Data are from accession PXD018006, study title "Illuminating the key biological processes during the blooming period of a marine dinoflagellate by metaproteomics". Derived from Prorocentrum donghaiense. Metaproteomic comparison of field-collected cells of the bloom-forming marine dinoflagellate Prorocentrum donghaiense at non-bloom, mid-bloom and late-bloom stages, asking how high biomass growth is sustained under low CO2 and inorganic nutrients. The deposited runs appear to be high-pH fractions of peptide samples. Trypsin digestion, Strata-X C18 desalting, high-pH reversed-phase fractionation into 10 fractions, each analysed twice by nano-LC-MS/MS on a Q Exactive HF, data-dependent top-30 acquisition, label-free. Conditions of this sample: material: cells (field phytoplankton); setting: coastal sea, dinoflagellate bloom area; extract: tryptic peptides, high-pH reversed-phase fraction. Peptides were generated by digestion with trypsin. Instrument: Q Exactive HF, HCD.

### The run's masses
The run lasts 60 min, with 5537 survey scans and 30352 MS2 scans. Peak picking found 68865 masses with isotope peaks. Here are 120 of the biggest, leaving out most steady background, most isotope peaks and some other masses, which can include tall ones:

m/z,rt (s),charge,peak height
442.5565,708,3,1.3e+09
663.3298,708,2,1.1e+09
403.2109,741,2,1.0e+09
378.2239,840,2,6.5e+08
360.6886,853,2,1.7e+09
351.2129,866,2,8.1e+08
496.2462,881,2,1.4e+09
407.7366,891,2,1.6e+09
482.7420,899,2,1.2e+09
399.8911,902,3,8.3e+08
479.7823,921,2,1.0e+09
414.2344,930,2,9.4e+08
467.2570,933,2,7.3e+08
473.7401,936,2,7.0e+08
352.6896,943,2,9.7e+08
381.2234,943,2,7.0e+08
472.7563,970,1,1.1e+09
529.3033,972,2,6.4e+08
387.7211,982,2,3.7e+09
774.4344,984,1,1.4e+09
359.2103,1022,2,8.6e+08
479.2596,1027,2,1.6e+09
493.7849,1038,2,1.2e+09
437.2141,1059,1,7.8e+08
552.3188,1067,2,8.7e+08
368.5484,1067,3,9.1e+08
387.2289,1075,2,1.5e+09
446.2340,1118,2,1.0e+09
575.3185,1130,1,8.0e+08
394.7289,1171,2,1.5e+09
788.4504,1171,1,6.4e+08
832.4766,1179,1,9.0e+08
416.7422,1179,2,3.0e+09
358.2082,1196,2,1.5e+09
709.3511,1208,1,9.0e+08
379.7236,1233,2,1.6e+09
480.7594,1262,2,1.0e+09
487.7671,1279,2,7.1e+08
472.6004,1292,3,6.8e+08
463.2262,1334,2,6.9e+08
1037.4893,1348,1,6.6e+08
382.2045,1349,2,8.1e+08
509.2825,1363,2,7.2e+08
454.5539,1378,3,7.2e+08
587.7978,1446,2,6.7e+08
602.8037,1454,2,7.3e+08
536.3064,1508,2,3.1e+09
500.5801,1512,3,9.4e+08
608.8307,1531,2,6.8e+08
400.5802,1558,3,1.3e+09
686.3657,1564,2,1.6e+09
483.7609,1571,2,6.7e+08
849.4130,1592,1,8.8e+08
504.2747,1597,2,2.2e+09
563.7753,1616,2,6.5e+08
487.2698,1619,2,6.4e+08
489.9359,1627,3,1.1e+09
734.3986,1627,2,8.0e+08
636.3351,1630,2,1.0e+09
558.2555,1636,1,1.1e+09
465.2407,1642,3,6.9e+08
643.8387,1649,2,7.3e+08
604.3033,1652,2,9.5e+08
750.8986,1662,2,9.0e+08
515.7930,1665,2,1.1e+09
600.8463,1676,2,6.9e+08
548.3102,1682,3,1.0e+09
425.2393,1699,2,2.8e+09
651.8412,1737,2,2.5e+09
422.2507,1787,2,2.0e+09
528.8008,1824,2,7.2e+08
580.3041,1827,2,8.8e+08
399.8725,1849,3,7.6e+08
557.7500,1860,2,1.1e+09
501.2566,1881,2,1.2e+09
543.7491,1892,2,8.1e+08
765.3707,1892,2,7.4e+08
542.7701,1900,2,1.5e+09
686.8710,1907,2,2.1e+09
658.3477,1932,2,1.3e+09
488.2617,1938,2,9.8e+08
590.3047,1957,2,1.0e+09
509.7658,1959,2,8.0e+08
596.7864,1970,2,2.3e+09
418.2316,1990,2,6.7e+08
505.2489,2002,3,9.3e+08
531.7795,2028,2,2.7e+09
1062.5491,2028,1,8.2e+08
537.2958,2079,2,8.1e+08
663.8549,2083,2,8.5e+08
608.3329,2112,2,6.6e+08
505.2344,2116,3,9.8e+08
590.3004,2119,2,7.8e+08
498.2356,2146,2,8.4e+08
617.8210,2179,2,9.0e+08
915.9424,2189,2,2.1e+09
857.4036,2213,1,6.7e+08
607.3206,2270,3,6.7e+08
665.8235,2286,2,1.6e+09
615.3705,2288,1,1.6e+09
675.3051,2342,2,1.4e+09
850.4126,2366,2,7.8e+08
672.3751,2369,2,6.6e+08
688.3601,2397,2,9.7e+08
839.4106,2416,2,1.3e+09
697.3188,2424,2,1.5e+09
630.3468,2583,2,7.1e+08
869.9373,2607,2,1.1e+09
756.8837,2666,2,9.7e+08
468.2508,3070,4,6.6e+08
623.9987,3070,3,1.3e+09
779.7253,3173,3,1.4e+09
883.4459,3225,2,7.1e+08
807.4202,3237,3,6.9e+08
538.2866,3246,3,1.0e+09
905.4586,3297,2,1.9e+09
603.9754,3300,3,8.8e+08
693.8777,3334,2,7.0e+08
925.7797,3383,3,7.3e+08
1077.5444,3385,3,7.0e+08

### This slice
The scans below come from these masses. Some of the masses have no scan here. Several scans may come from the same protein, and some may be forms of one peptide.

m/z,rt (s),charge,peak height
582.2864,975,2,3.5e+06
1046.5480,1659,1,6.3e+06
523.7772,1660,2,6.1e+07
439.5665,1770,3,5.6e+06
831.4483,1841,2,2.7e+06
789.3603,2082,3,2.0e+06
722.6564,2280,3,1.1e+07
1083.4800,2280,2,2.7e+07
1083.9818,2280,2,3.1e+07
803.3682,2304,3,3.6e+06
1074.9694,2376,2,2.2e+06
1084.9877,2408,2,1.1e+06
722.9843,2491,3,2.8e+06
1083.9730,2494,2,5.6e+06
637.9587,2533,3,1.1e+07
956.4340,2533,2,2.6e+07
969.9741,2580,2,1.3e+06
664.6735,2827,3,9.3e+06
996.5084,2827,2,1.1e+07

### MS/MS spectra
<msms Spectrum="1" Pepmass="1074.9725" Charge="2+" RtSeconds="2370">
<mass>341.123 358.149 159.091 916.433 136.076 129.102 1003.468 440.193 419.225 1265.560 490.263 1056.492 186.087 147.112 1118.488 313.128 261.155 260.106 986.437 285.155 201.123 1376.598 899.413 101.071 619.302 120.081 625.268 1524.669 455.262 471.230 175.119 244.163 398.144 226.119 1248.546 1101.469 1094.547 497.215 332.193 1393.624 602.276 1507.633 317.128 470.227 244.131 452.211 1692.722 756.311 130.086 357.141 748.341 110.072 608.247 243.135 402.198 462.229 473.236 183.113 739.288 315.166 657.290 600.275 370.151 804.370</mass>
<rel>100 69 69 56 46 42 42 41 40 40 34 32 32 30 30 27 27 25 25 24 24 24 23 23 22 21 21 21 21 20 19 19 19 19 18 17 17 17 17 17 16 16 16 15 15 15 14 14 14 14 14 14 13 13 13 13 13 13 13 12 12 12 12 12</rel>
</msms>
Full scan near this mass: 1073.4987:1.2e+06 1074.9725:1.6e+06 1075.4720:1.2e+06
Peptide call: NGWVGQ(-17.03)MQFDSPAEEASANK
Certainty: 35%
Also possible: N(-17.03)GWVGQMQFDSPAEEASANK (prob. 25%)
Peak annotations, taking the likeliest candidate:
| m/z | ion |
|---|---|
| 147.112 | y1 |
| 261.155 | y2 |
| 332.193 | y3 |
| 419.225 | y4 |
| 490.263 | y5 |
| 619.302 | y6 |
| 748.341 | y7 |
| 916.433 | y9 |
| 1003.468 | y10 |
| 1118.488 | y11 |
| 1265.560 | y12 |
| 1393.624 | y13 |
| 1524.669 | y14 |
| 1692.722 | y16 |
| 358.149 | b3 |
| 625.268 | b6 |
| 756.311 | b7 |
| 129.102 | y1-H2O |
| 130.086 | y1-NH3 |
| 244.131 | y2-NH3 |
| 315.166 | y3-NH3 |
| 402.198 | y4-NH3 |
| 473.236 | y5-NH3 |
| 602.276 | y6-NH3 |
| 899.413 | y9-NH3 |
| 986.437 | y10-NH3 |
| 1101.469 | y11-NH3 |
| 1248.546 | y12-NH3 |
| 1376.598 | y13-NH3 |
| 1507.633 | y14-NH3 |
| 341.123 | b3-NH3 |
| 440.193 | b4-NH3 |
| 497.215 | b5-NH3 |
| 608.247 | b6-NH3 |
| 739.288 | b7-NH3 |
| 186.087 | int AN |
| 260.106 | int MQ |
| 101.071 | Q immonium |
| 120.081 | F immonium |
| 159.091 | W immonium |

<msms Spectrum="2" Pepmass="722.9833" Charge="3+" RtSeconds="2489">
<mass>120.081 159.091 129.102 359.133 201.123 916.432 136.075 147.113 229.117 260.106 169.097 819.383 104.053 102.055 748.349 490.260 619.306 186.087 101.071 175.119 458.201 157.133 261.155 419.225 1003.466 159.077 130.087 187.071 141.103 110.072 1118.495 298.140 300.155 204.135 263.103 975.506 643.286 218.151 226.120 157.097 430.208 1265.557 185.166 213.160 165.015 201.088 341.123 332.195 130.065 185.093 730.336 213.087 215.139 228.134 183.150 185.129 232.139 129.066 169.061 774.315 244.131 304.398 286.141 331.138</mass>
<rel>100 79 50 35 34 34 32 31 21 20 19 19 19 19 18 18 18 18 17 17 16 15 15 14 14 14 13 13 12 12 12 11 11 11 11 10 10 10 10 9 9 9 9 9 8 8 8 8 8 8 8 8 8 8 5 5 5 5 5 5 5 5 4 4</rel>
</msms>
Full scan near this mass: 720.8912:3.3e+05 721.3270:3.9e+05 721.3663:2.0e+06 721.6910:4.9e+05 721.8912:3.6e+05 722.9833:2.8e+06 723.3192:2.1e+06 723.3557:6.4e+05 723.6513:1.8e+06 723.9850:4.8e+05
Peptide call: N(+0.98)GWVGQMQFDSPAEEASANK
Certainty: 98%
Peak annotations:
| m/z | ion |
|---|---|
| 147.113 | y1 |
| 261.155 | y2 |
| 332.195 | y3 |
| 419.225 | y4 |
| 490.260 | y5 |
| 619.306 | y6 |
| 748.349 | y7 |
| 819.383 | y8 |
| 916.432 | y9 |
| 1003.466 | y10 |
| 1118.495 | y11 |
| 1265.557 | y12 |
| 359.133 | b3 |
| 458.201 | b4 |
| 643.286 | b6 |
| 774.315 | b7 |
| 129.102 | y1-H2O |
| 130.087 | y1-NH3 |
| 244.131 | y2-NH3 |
| 730.336 | y7-H2O |
| 341.123 | b3-H2O |
| 331.138 | a3 |
| 430.208 | a4 |
| 141.103 | int PA-CO |
| 157.097 | int VG |
| 159.077 | int AS |
| 169.097 | int PA |
| 185.093 | int SP |
| 186.087 | int GQ |
| 201.088 | int AE |
| 260.106 | int QM |
| 263.103 | int FD |
| 298.140 | int PAE |
| 101.071 | Q immonium |
| 102.055 | E immonium |
| 104.053 | M immonium |
| 120.081 | F immonium |
| 159.091 | W immonium |

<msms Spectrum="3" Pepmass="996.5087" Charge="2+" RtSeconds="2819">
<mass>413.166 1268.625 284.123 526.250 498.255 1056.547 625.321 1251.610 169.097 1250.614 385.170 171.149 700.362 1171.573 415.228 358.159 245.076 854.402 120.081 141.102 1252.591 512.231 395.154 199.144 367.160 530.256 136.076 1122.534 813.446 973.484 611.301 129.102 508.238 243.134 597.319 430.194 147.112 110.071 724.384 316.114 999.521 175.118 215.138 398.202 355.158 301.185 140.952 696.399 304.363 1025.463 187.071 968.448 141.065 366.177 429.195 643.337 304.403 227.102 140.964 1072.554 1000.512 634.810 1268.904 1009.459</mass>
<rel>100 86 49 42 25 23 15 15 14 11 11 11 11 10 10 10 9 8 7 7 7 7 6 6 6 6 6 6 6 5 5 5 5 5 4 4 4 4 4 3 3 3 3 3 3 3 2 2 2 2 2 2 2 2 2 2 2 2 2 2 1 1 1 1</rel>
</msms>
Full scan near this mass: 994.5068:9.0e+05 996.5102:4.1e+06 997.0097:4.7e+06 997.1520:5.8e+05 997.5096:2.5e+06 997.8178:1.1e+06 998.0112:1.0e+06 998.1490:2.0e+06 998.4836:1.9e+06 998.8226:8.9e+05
Peptide call: VVPADQ(+0.98)IPDGWLGLDNGPK
Certainty: 90%
Peak annotations:
| m/z | ion |
|---|---|
| 147.112 | y1 |
| 301.185 | y3 |
| 415.228 | y4 |
| 530.256 | y5 |
| 643.337 | y6 |
| 700.362 | y7 |
| 813.446 | y8 |
| 999.521 | y9 |
| 1056.547 | y10 |
| 1171.573 | y11 |
| 1268.625 | y12 |
| 634.810 | y12^2 |
| 199.144 | b2 |
| 611.301 | b6 |
| 724.384 | b7 |
| 129.102 | y1-H2O |
| 398.202 | y4-NH3 |
| 625.321 | y6-H2O |
| 1250.614 | y12-H2O |
| 1251.610 | y12-NH3 |
| 171.149 | a2 |
| 284.123 | int PAD |
| 316.114 | int ADQ(+0.98) |
| 358.159 | int DQ(+0.98)I |
| 413.166 | int PADQ(+0.98) |
| 429.195 | int ADQ(+0.98)I |
| 526.250 | int PADQ(+0.98)I |

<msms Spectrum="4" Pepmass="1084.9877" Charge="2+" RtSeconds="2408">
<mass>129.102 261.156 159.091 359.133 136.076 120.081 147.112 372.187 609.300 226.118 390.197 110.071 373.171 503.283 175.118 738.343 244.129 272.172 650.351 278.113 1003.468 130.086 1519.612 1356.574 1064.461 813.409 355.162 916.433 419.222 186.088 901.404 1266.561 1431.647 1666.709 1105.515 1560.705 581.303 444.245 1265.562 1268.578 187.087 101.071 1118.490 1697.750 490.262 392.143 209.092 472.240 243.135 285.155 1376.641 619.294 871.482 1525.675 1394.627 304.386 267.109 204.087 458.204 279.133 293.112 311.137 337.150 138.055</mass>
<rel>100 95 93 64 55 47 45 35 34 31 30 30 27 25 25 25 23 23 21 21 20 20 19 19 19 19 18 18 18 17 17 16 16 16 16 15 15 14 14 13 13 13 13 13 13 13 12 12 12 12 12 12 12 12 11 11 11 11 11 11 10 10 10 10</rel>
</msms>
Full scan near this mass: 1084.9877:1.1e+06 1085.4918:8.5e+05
Peptide call: N(+0.98)GWVGQMQFDSPAEEASANK at M+2
Certainty: 90%
Peak annotations:
| m/z | ion |
|---|---|
| 147.112 | y1 |
| 261.156 | y2 |
| 419.222 | y4 |
| 490.262 | y5 |
| 619.294 | y6 |
| 916.433 | y9 |
| 1003.468 | y10 |
| 1118.490 | y11 |
| 1265.562 | y12 |
| 359.133 | b3 |
| 458.204 | b4 |
| 129.102 | y1-H2O |
| 130.086 | y1-NH3 |
| 244.129 | y2-NH3 |
| 285.155 | int VGQ |
| 101.071 | Q immonium |
| 120.081 | F immonium |
| 159.091 | W immonium |
| 1266.561 | y12 iso1 |

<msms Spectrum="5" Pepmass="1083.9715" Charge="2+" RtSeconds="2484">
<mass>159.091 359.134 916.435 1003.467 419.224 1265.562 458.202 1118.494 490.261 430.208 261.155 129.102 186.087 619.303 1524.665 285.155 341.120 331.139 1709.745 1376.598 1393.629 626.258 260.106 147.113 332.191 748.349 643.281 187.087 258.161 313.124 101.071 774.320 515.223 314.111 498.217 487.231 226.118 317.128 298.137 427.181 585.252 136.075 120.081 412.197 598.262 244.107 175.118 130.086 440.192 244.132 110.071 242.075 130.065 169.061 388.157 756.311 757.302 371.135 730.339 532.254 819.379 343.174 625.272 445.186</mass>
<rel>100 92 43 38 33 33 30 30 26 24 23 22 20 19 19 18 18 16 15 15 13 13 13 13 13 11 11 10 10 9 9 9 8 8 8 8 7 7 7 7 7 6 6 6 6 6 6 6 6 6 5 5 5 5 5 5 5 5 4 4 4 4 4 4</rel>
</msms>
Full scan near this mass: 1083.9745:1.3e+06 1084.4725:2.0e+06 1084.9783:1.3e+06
Same neutral mass as scan 2, in a different charge state and at about the same time. Recurring here: that scan's y5, y6, y7, y8, y9, y10, y11 and y12.
Peptide call: N(+0.98)GWVGQMQFDSPAEEASANK
Certainty: 98%
Peak annotations:
| m/z | ion |
|---|---|
| 147.113 | y1 |
| 261.155 | y2 |
| 332.191 | y3 |
| 419.224 | y4 |
| 490.261 | y5 |
| 619.303 | y6 |
| 748.349 | y7 |
| 819.379 | y8 |
| 916.435 | y9 |
| 1003.467 | y10 |
| 1118.494 | y11 |
| 1265.562 | y12 |
| 1393.629 | y13 |
| 1524.665 | y14 |
| 1709.745 | y16 |
| 359.134 | b3 |
| 458.202 | b4 |
| 515.223 | b5 |
| 643.281 | b6 |
| 774.320 | b7 |
| 129.102 | y1-H2O |
| 130.086 | y1-NH3 |
| 244.132 | y2-NH3 |
| 730.339 | y7-H2O |
| 1376.598 | y13-NH3 |
| 341.120 | b3-H2O |
| 440.192 | b4-H2O |
| 625.272 | b6-H2O |
| 626.258 | b6-NH3 |
| 756.311 | b7-H2O |
| 757.302 | b7-NH3 |
| 331.139 | a3 |
| 430.208 | a4 |
| 487.231 | a5 |
| 186.087 | int GQ |
| 244.107 | int GW |
| 260.106 | int QM |
| 285.155 | int VGQ |
| 298.137 | int PAE |
| 317.128 | int GQM |
| 343.174 | int GWV |
| 427.181 | int PAEE |
| 445.186 | int GQMQ |
| 498.217 | int PAEEA |
| 585.252 | int PAEEAS |
| 101.071 | Q immonium |
| 120.081 | F immonium |
| 159.091 | W immonium |

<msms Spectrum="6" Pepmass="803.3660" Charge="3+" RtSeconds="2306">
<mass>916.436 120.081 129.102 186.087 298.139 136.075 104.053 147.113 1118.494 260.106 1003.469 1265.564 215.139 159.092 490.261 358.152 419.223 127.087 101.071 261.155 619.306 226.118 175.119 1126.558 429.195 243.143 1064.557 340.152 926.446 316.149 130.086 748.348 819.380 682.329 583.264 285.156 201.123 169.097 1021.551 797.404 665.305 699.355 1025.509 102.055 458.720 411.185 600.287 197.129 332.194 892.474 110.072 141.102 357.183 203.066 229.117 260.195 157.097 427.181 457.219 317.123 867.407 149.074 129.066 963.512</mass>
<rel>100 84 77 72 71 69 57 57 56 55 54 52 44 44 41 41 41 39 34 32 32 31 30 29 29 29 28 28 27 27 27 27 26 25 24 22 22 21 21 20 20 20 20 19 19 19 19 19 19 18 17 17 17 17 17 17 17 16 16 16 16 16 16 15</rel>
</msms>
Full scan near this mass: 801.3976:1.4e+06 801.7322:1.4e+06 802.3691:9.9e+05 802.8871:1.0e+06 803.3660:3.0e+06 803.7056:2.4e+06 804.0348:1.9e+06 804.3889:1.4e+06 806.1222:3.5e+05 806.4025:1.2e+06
Compared with scan 5, this peptide measures about 241.15 Da heavier. The peaks in common include scan 5's y5, y6, y7, y8, y9, y10, y11 and y12. Shifted by that mass: scan 5's b3 to 600.287 (b5 here), b4 to 699.355 (b6 here).
Peptide call: AK(+43.01)NGWVGQMQFDSPAEEASANK
Certainty: 80%
Also possible: (+43.01)-AKNGWVGQMQFDSPAEEASANK (prob. 5%)
Peak annotations, taking the likeliest candidate:
| m/z | ion |
|---|---|
| 147.113 | y1 |
| 261.155 | y2 |
| 332.194 | y3 |
| 419.223 | y4 |
| 490.261 | y5 |
| 619.306 | y6 |
| 748.348 | y7 |
| 819.380 | y8 |
| 916.436 | y9 |
| 458.720 | y9^2 |
| 1003.469 | y10 |
| 1118.494 | y11 |
| 1265.564 | y12 |
| 243.143 | b2 |
| 357.183 | b3 |
| 600.287 | b5 |
| 699.355 | b6 |
| 129.102 | y1-H2O |
| 130.086 | y1-NH3 |
| 226.118 | b2-NH3 |
| 583.264 | b5-NH3 |
| 682.329 | b6-NH3 |
| 867.407 | b8-NH3 |
| 141.102 | int PA-CO |
| 157.097 | int VG |
| 169.097 | int PA |
| 186.087 | int GQ |
| 203.066 | int DS |
| 260.106 | int QM |
| 285.156 | int VGQ |
| 298.139 | int PAE |
| 358.152 | int NGW |
| 427.181 | int PAEE |
| 457.219 | int NGWV |
| 101.071 | Q immonium |
| 102.055 | E immonium |
| 104.053 | M immonium |
| 120.081 | F immonium |
| 159.092 | W immonium |

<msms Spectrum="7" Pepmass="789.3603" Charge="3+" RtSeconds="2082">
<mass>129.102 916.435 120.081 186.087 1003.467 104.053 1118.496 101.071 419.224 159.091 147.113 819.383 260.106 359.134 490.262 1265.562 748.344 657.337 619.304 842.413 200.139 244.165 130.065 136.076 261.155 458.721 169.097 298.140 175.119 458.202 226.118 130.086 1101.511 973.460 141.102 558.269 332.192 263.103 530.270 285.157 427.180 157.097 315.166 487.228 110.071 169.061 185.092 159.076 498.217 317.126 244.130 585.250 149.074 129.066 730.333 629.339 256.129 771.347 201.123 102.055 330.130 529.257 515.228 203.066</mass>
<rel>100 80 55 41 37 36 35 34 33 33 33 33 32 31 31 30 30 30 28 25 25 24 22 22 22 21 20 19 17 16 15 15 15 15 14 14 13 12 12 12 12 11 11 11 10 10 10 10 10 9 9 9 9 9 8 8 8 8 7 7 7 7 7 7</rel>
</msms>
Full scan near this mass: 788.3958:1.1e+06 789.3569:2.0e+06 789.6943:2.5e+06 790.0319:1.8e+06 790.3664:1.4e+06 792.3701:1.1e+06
Against scan 5, this peptide measures about 199.13 Da heavier. Shared peaks include that scan's y5, y6, y7, y8, y9, y10, y11 and y12. Moved by the same mass: that scan's b3 to 558.269 (b5 here), b4 to 657.337 (b6 here), b6 to 842.413 (b8 here), b7 to 973.460 (b9 here).
Peptide call: AKN(+0.98)GWVGQMQFDSPAEEASANK
Certainty: 95%
Peak annotations:
| m/z | ion |
|---|---|
| 147.113 | y1 |
| 261.155 | y2 |
| 332.192 | y3 |
| 419.224 | y4 |
| 490.262 | y5 |
| 619.304 | y6 |
| 748.344 | y7 |
| 819.383 | y8 |
| 916.435 | y9 |
| 458.721 | y9^2 |
| 1003.467 | y10 |
| 1118.496 | y11 |
| 1265.562 | y12 |
| 200.139 | b2 |
| 315.166 | b3 |
| 558.269 | b5 |
| 657.337 | b6 |
| 842.413 | b8 |
| 973.460 | b9 |
| 487.228 | b9^2 |
| 1101.511 | b10 |
| 129.102 | y1-H2O |
| 130.086 | y1-NH3 |
| 244.130 | y2-NH3 |
| 730.333 | y7-H2O |
| 298.140 | b3-NH3 |
| 530.270 | a5 |
| 629.339 | a6 |
| 141.102 | int PA-CO |
| 157.097 | int VG |
| 159.076 | int AS |
| 169.097 | int PA |
| 185.092 | int SP |
| 186.087 | int GQ |
| 203.066 | int DS |
| 256.129 | int SPA |
| 260.106 | int QM |
| 263.103 | int FD |
| 285.157 | int VGQ |
| 317.126 | int GQM |
| 330.130 | int AEE |
| 359.134 | int N(+0.98)GW |
| 427.180 | int PAEE |
| 458.202 | int N(+0.98)GWV |
| 498.217 | int PAEEA |
| 585.250 | int PAEEAS |
| 101.071 | Q immonium |
| 102.055 | E immonium |
| 104.053 | M immonium |
| 120.081 | F immonium |
| 159.091 | W immonium |

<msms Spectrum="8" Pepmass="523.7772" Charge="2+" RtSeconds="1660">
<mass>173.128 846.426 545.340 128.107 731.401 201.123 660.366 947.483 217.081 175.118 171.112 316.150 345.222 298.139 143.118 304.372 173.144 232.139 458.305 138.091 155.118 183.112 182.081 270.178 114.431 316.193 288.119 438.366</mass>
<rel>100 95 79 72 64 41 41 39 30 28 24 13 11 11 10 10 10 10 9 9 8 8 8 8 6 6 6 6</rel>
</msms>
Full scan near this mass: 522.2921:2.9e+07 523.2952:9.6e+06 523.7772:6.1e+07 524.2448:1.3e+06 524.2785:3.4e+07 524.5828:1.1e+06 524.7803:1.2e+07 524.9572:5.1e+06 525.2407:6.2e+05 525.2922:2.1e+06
Peptide call: VTDADSLLGR
Certainty: 99%
Peak annotations:
| m/z | ion |
|---|---|
| 175.118 | y1 |
| 232.139 | y2 |
| 345.222 | y3 |
| 458.305 | y4 |
| 545.340 | y5 |
| 660.366 | y6 |
| 731.401 | y7 |
| 846.426 | y8 |
| 947.483 | y9 |
| 201.123 | b2 |
| 316.150 | b3 |
| 183.112 | b2-H2O |
| 298.139 | b3-H2O |
| 173.128 | a2 |
| 143.118 | int LG-CO |
| 171.112 | int LG |
| 217.081 | int TD |
| 288.119 | int TDA |

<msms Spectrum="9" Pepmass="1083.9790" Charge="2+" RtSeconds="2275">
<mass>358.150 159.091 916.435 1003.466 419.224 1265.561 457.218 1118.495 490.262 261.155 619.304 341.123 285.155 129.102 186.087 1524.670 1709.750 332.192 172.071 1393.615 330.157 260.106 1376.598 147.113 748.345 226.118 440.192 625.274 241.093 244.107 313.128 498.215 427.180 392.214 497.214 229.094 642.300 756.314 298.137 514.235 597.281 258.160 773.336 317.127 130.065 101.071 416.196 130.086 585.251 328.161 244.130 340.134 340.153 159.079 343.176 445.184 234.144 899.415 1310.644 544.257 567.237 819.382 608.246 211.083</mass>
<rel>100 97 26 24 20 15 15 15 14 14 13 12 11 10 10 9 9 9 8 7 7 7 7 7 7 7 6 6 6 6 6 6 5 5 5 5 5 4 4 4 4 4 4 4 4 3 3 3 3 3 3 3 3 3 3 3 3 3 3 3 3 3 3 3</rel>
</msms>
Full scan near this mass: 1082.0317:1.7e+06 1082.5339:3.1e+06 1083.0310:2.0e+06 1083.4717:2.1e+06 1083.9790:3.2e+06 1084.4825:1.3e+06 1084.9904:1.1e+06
Peptide call: NGWVGQMQFDSPAEEASANK at M+1
Certainty: 99%
Peak annotations:
| m/z | ion |
|---|---|
| 147.113 | y1 |
| 261.155 | y2 |
| 332.192 | y3 |
| 419.224 | y4 |
| 490.262 | y5 |
| 619.304 | y6 |
| 748.345 | y7 |
| 819.382 | y8 |
| 916.435 | y9 |
| 1003.466 | y10 |
| 1118.495 | y11 |
| 1265.561 | y12 |
| 1393.615 | y13 |
| 1524.670 | y14 |
| 1709.750 | y16 |
| 172.071 | b2 |
| 358.150 | b3 |
| 457.218 | b4 |
| 514.235 | b5 |
| 642.300 | b6 |
| 773.336 | b7 |
| 129.102 | y1-H2O |
| 130.086 | y1-NH3 |
| 244.130 | y2-NH3 |
| 899.415 | y9-NH3 |
| 1376.598 | y13-NH3 |
| 341.123 | b3-NH3 |
| 440.192 | b4-NH3 |
| 497.214 | b5-NH3 |
| 625.274 | b6-NH3 |
| 756.314 | b7-NH3 |
| 330.157 | a3 |
| 186.087 | int GQ |
| 244.107 | int GW |
| 260.106 | int QM |
| 285.155 | int VGQ |
| 298.137 | int PAE |
| 317.127 | int GQM |
| 343.176 | int GWV |
| 416.196 | int VGQM |
| 427.180 | int PAEE |
| 445.184 | int GQMQ |
| 498.215 | int PAEEA |
| 585.251 | int PAEEAS |
| 101.071 | Q immonium |
| 159.091 | W immonium |

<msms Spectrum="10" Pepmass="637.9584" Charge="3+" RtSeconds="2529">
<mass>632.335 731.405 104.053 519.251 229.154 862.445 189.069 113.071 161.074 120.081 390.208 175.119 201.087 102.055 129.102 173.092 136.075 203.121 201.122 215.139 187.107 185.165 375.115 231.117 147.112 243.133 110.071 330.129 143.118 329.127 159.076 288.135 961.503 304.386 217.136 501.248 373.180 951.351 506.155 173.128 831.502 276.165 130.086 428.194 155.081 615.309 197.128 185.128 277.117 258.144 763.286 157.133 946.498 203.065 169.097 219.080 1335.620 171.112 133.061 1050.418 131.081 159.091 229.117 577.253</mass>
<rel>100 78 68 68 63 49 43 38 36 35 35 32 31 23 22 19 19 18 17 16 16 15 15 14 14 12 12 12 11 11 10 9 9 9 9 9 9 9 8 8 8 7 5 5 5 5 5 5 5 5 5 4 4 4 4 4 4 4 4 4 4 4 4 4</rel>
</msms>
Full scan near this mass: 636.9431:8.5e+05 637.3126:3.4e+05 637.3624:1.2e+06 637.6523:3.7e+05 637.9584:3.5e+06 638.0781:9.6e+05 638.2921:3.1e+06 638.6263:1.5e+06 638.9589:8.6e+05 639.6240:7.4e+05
Peptide call: GMVSAM(+15.99)GEGDVMVLENTR
Certainty: 99%
Peak annotations:
| m/z | ion |
|---|---|
| 175.119 | y1 |
| 276.165 | y2 |
| 390.208 | y3 |
| 519.251 | y4 |
| 632.335 | y5 |
| 731.405 | y6 |
| 862.445 | y7 |
| 961.503 | y8 |
| 189.069 | b2 |
| 288.135 | b3 |
| 951.351 | b10 |
| 1050.418 | b11 |
| 373.180 | y3-NH3 |
| 615.309 | y5-NH3 |
| 428.194 | b5-H2O |
| 161.074 | a2 |
| 131.081 | int SA-CO |
| 159.076 | int SA |
| 169.097 | int VS-H2O |
| 187.107 | int VS |
| 203.121 | int MV-CO |
| 215.139 | int LE-CO |
| 219.080 | int AM(+15.99) |
| 231.117 | int MV |
| 243.133 | int LE |
| 258.144 | int VSA |
| 102.055 | E immonium |
| 104.053 | M immonium |

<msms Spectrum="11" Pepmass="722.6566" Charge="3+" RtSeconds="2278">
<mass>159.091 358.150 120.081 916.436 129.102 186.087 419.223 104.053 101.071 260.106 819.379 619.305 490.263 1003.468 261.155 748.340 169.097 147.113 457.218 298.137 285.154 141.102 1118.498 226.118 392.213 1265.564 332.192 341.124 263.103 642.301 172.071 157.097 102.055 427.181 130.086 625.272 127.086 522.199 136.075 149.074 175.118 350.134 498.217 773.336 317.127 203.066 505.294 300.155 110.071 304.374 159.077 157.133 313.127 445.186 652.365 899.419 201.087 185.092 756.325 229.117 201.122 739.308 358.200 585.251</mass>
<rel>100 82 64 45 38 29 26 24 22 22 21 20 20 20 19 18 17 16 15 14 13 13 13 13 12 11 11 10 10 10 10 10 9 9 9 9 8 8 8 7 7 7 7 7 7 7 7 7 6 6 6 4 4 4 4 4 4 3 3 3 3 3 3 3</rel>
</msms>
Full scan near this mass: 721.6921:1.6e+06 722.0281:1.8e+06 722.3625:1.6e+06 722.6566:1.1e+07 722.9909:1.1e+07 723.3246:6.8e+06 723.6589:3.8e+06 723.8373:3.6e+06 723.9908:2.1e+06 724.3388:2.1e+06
Against scan 2, this peptide measures about 0.98 Da lighter. Shared peaks include scan 2's y5, y6, y7, y8, y9, y10, y11 and y12. Moved by the same mass: scan 2's b3 to 358.150, b4 to 457.218, b6 to 642.301, b7 to 773.336.
Peptide call: NGWVGQMQFDSPAEEASANK
Certainty: 99%
Peak annotations:
| m/z | ion |
|---|---|
| 147.113 | y1 |
| 261.155 | y2 |
| 332.192 | y3 |
| 419.223 | y4 |
| 490.263 | y5 |
| 619.305 | y6 |
| 748.340 | y7 |
| 819.379 | y8 |
| 916.436 | y9 |
| 1003.468 | y10 |
| 1118.498 | y11 |
| 1265.564 | y12 |
| 172.071 | b2 |
| 358.150 | b3 |
| 457.218 | b4 |
| 642.301 | b6 |
| 773.336 | b7 |
| 129.102 | y1-H2O |
| 130.086 | y1-NH3 |
| 899.419 | y9-NH3 |
| 341.124 | b3-NH3 |
| 625.272 | b6-NH3 |
| 141.102 | int PA-CO |
| 157.097 | int VG |
| 159.077 | int AS |
| 169.097 | int PA |
| 185.092 | int SP |
| 186.087 | int GQ |
| 201.087 | int AE |
| 203.066 | int DS |
| 260.106 | int QM |
| 263.103 | int FD |
| 285.154 | int VGQ |
| 298.137 | int PAE |
| 317.127 | int GQM |
| 350.134 | int FDS |
| 427.181 | int PAEE |
| 445.186 | int GQMQ |
| 498.217 | int PAEEA |
| 522.199 | int MQFD |
| 585.251 | int PAEEAS |
| 101.071 | Q immonium |
| 102.055 | E immonium |
| 104.053 | M immonium |
| 120.081 | F immonium |
| 159.091 | W immonium |

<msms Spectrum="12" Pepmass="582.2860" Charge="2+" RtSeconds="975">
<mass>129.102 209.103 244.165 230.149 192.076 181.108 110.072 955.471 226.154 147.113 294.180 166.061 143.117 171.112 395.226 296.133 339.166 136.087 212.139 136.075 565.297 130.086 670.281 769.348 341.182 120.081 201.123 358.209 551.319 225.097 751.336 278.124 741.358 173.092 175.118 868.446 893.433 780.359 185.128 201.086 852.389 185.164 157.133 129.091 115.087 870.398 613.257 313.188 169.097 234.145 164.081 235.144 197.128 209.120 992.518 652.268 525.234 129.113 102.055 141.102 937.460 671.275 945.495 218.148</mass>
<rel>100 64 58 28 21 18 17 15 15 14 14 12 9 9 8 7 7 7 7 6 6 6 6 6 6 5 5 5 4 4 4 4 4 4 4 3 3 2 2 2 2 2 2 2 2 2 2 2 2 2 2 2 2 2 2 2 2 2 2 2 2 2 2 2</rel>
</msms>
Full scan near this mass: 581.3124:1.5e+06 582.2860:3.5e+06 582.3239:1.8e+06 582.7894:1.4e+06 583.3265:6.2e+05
Peptide call: AHSSTEGVTKF
Certainty: 99%
Peak annotations:
| m/z | ion |
|---|---|
| 294.180 | y2 |
| 395.226 | y3 |
| 551.319 | y5 |
| 868.446 | y8 |
| 955.471 | y9 |
| 209.103 | b2 |
| 296.133 | b3 |
| 613.257 | b6 |
| 670.281 | b7 |
| 769.348 | b8 |
| 870.398 | b9 |
| 937.460 | y9-H2O |
| 278.124 | b3-H2O |
| 652.268 | b7-H2O |
| 751.336 | b8-H2O |
| 852.389 | b9-H2O |
| 181.108 | a2 |
| 102.055 | E immonium |
| 110.072 | H immonium |
| 120.081 | F immonium |

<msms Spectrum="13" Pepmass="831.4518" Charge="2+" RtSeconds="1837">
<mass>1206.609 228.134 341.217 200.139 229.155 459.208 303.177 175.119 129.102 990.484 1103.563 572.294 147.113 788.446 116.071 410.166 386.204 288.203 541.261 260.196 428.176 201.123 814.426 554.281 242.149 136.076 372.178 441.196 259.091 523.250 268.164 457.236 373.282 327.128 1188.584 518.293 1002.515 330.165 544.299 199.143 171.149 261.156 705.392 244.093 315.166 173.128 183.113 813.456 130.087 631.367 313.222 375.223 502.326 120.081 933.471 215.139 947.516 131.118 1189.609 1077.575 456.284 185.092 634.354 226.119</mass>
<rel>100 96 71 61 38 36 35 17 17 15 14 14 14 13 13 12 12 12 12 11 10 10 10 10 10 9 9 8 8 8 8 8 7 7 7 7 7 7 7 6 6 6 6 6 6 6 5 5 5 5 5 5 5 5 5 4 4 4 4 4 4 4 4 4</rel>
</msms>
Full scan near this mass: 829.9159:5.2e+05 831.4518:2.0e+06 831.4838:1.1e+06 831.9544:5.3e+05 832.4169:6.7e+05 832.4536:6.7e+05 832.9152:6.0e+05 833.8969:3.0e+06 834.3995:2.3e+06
Peptide call: N(+0.98)GAISIIGGGDSVSAVNK at M+2
Certainty: 60%
Also possible: NGAISIIGGGDSVSAVNK at M+3 (prob. 10%)
Peak annotations, taking the likeliest candidate:
| m/z | ion |
|---|---|
| 147.113 | y1 |
| 261.156 | y2 |
| 518.293 | y5 |
| 933.471 | y10 |
| 990.484 | y11 |
| 1103.563 | y12 |
| 244.093 | b3 |
| 129.102 | y1-H2O |
| 130.087 | y1-NH3 |

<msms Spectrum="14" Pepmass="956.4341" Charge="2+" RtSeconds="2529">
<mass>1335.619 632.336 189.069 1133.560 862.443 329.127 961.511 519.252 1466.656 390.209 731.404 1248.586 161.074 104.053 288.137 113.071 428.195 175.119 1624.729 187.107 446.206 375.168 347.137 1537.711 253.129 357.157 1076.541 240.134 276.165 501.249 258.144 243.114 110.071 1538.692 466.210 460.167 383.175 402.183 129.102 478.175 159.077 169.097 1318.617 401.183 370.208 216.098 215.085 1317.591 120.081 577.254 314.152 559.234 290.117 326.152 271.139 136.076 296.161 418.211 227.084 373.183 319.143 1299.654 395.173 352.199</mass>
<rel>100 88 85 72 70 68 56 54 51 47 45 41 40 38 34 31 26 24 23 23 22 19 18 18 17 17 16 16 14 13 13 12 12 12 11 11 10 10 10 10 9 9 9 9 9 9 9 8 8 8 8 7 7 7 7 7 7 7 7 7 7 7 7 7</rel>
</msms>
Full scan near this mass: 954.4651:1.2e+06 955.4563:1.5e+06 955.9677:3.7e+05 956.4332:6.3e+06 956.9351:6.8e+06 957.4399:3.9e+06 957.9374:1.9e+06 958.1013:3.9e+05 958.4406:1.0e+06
The same neutral mass as scan 10, in a different charge state and at about the same time. The peaks in common include that scan's y1, y2, y3, y4, y5, y6, y7 and y8.
Peptide call: GMVSAM(+15.99)GEGDVMVLENTR
Certainty: 99%
Peak annotations:
| m/z | ion |
|---|---|
| 175.119 | y1 |
| 276.165 | y2 |
| 390.209 | y3 |
| 519.252 | y4 |
| 632.336 | y5 |
| 731.404 | y6 |
| 862.443 | y7 |
| 961.511 | y8 |
| 1076.541 | y9 |
| 1133.560 | y10 |
| 1466.656 | y13 |
| 1624.729 | y15 |
| 189.069 | b2 |
| 288.137 | b3 |
| 375.168 | b4 |
| 446.206 | b5 |
| 373.183 | y3-NH3 |
| 357.157 | b4-H2O |
| 428.195 | b5-H2O |
| 161.074 | a2 |
| 418.211 | a5 |
| 159.077 | int SA |
| 169.097 | int VS-H2O |
| 187.107 | int VS |
| 216.098 | int NT |
| 240.134 | int VSA-H2O |
| 258.144 | int VSA |
| 104.053 | M immonium |

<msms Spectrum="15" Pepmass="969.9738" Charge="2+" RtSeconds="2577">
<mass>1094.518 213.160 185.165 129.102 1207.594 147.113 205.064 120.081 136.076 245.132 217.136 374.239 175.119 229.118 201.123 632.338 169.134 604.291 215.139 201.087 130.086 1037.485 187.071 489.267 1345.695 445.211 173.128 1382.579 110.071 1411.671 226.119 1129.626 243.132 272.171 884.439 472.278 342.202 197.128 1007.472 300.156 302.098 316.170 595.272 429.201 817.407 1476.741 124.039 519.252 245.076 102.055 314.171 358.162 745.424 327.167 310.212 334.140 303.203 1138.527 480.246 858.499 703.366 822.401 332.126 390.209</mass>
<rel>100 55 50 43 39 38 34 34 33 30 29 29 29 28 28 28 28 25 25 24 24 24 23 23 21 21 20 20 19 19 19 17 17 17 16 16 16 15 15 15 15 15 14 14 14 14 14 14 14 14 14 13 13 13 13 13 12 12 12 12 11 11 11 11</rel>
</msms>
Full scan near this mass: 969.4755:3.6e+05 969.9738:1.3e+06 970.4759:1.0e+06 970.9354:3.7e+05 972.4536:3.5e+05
Peptide call: GM(+15.99)VSAMSEGDVLILENTR at M+1
Certainty: 85%
Peak annotations:
| m/z | ion |
|---|---|
| 175.119 | y1 |
| 390.209 | y3 |
| 519.252 | y4 |
| 632.338 | y5 |
| 745.424 | y6 |
| 858.499 | y7 |
| 1129.626 | y10 |
| 1345.695 | y12 |
| 1476.741 | y13 |
| 205.064 | b2 |
| 327.167 | b4-CH4SO |
| 102.055 | E immonium |

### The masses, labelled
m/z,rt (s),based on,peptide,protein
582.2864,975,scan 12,AHSSTEGVTKF,Phosphoglycerate kinase (A0ABN9Y9N3)
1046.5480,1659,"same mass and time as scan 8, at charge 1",VTDADSLLGR,Uncharacterized protein (A0ABN9WFX0)
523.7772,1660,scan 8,VTDADSLLGR,Uncharacterized protein (A0ABN9WFX0)
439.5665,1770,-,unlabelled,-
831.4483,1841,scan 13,N(+0.98)GAISIIGGGDSVSAVNK at M+2 (uncertain),"Phosphoglycerate kinase (A0ABN9Y9N3), if the peptide is right"
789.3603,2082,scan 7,AKN(+0.98)GWVGQMQFDSPAEEASANK,PS II complex 12 kDa extrinsic protein (A0ABN9YKF7)
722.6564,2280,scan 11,NGWVGQMQFDSPAEEASANK,PS II complex 12 kDa extrinsic protein (A0ABN9YKF7)
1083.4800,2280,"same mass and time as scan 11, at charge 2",NGWVGQMQFDSPAEEASANK,PS II complex 12 kDa extrinsic protein (A0ABN9YKF7)
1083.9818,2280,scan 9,NGWVGQMQFDSPAEEASANK at M+1,PS II complex 12 kDa extrinsic protein (A0ABN9YKF7)
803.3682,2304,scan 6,AK(+43.01)NGWVGQMQFDSPAEEASANK (site uncertain),PS II complex 12 kDa extrinsic protein (A0ABN9YKF7)
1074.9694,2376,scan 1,NGWVGQ(-17.03)MQFDSPAEEASANK (only a guess),"PS II complex 12 kDa extrinsic protein (A0ABN9YKF7), if the peptide is right"
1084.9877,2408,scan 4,N(+0.98)GWVGQMQFDSPAEEASANK at M+2,PS II complex 12 kDa extrinsic protein (A0ABN9YKF7)
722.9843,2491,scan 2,N(+0.98)GWVGQMQFDSPAEEASANK,PS II complex 12 kDa extrinsic protein (A0ABN9YKF7)
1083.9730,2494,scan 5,N(+0.98)GWVGQMQFDSPAEEASANK,PS II complex 12 kDa extrinsic protein (A0ABN9YKF7)
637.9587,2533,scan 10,GMVSAM(+15.99)GEGDVMVLENTR,a variant or close relative of Phosphoglycerate kinase (A0ABN9Y9N3)
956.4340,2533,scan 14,GMVSAM(+15.99)GEGDVMVLENTR,a variant or close relative of Phosphoglycerate kinase (A0ABN9Y9N3)
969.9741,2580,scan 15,GM(+15.99)VSAMSEGDVLILENTR at M+1,Phosphoglycerate kinase (A0ABN9Y9N3)
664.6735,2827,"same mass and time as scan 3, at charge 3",VVPADQ(+0.98)IPDGWLGLDNGPK,a variant or close relative of Phosphoglycerate kinase (A0ABN9Y9N3)
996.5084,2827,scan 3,VVPADQ(+0.98)IPDGWLGLDNGPK,a variant or close relative of Phosphoglycerate kinase (A0ABN9Y9N3)

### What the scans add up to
- Scans 2, 4, 5, 6, 7, 9 and 11: 2 peptides of PS II complex 12 kDa extrinsic protein (PCOR1329_LOCUS85511, A0ABN9YKF7, Prorocentrum cordatum). These scans cover residues 122-143 of its 149 residues. Scan 1 may belong here too.
- Scans 3, 10, 12, 14 and 15: 4 peptides of Phosphoglycerate kinase (PCOR1329_LOCUS83830, A0ABN9Y9N3, Prorocentrum cordatum) or of its close relatives. Scan 13 may belong here too.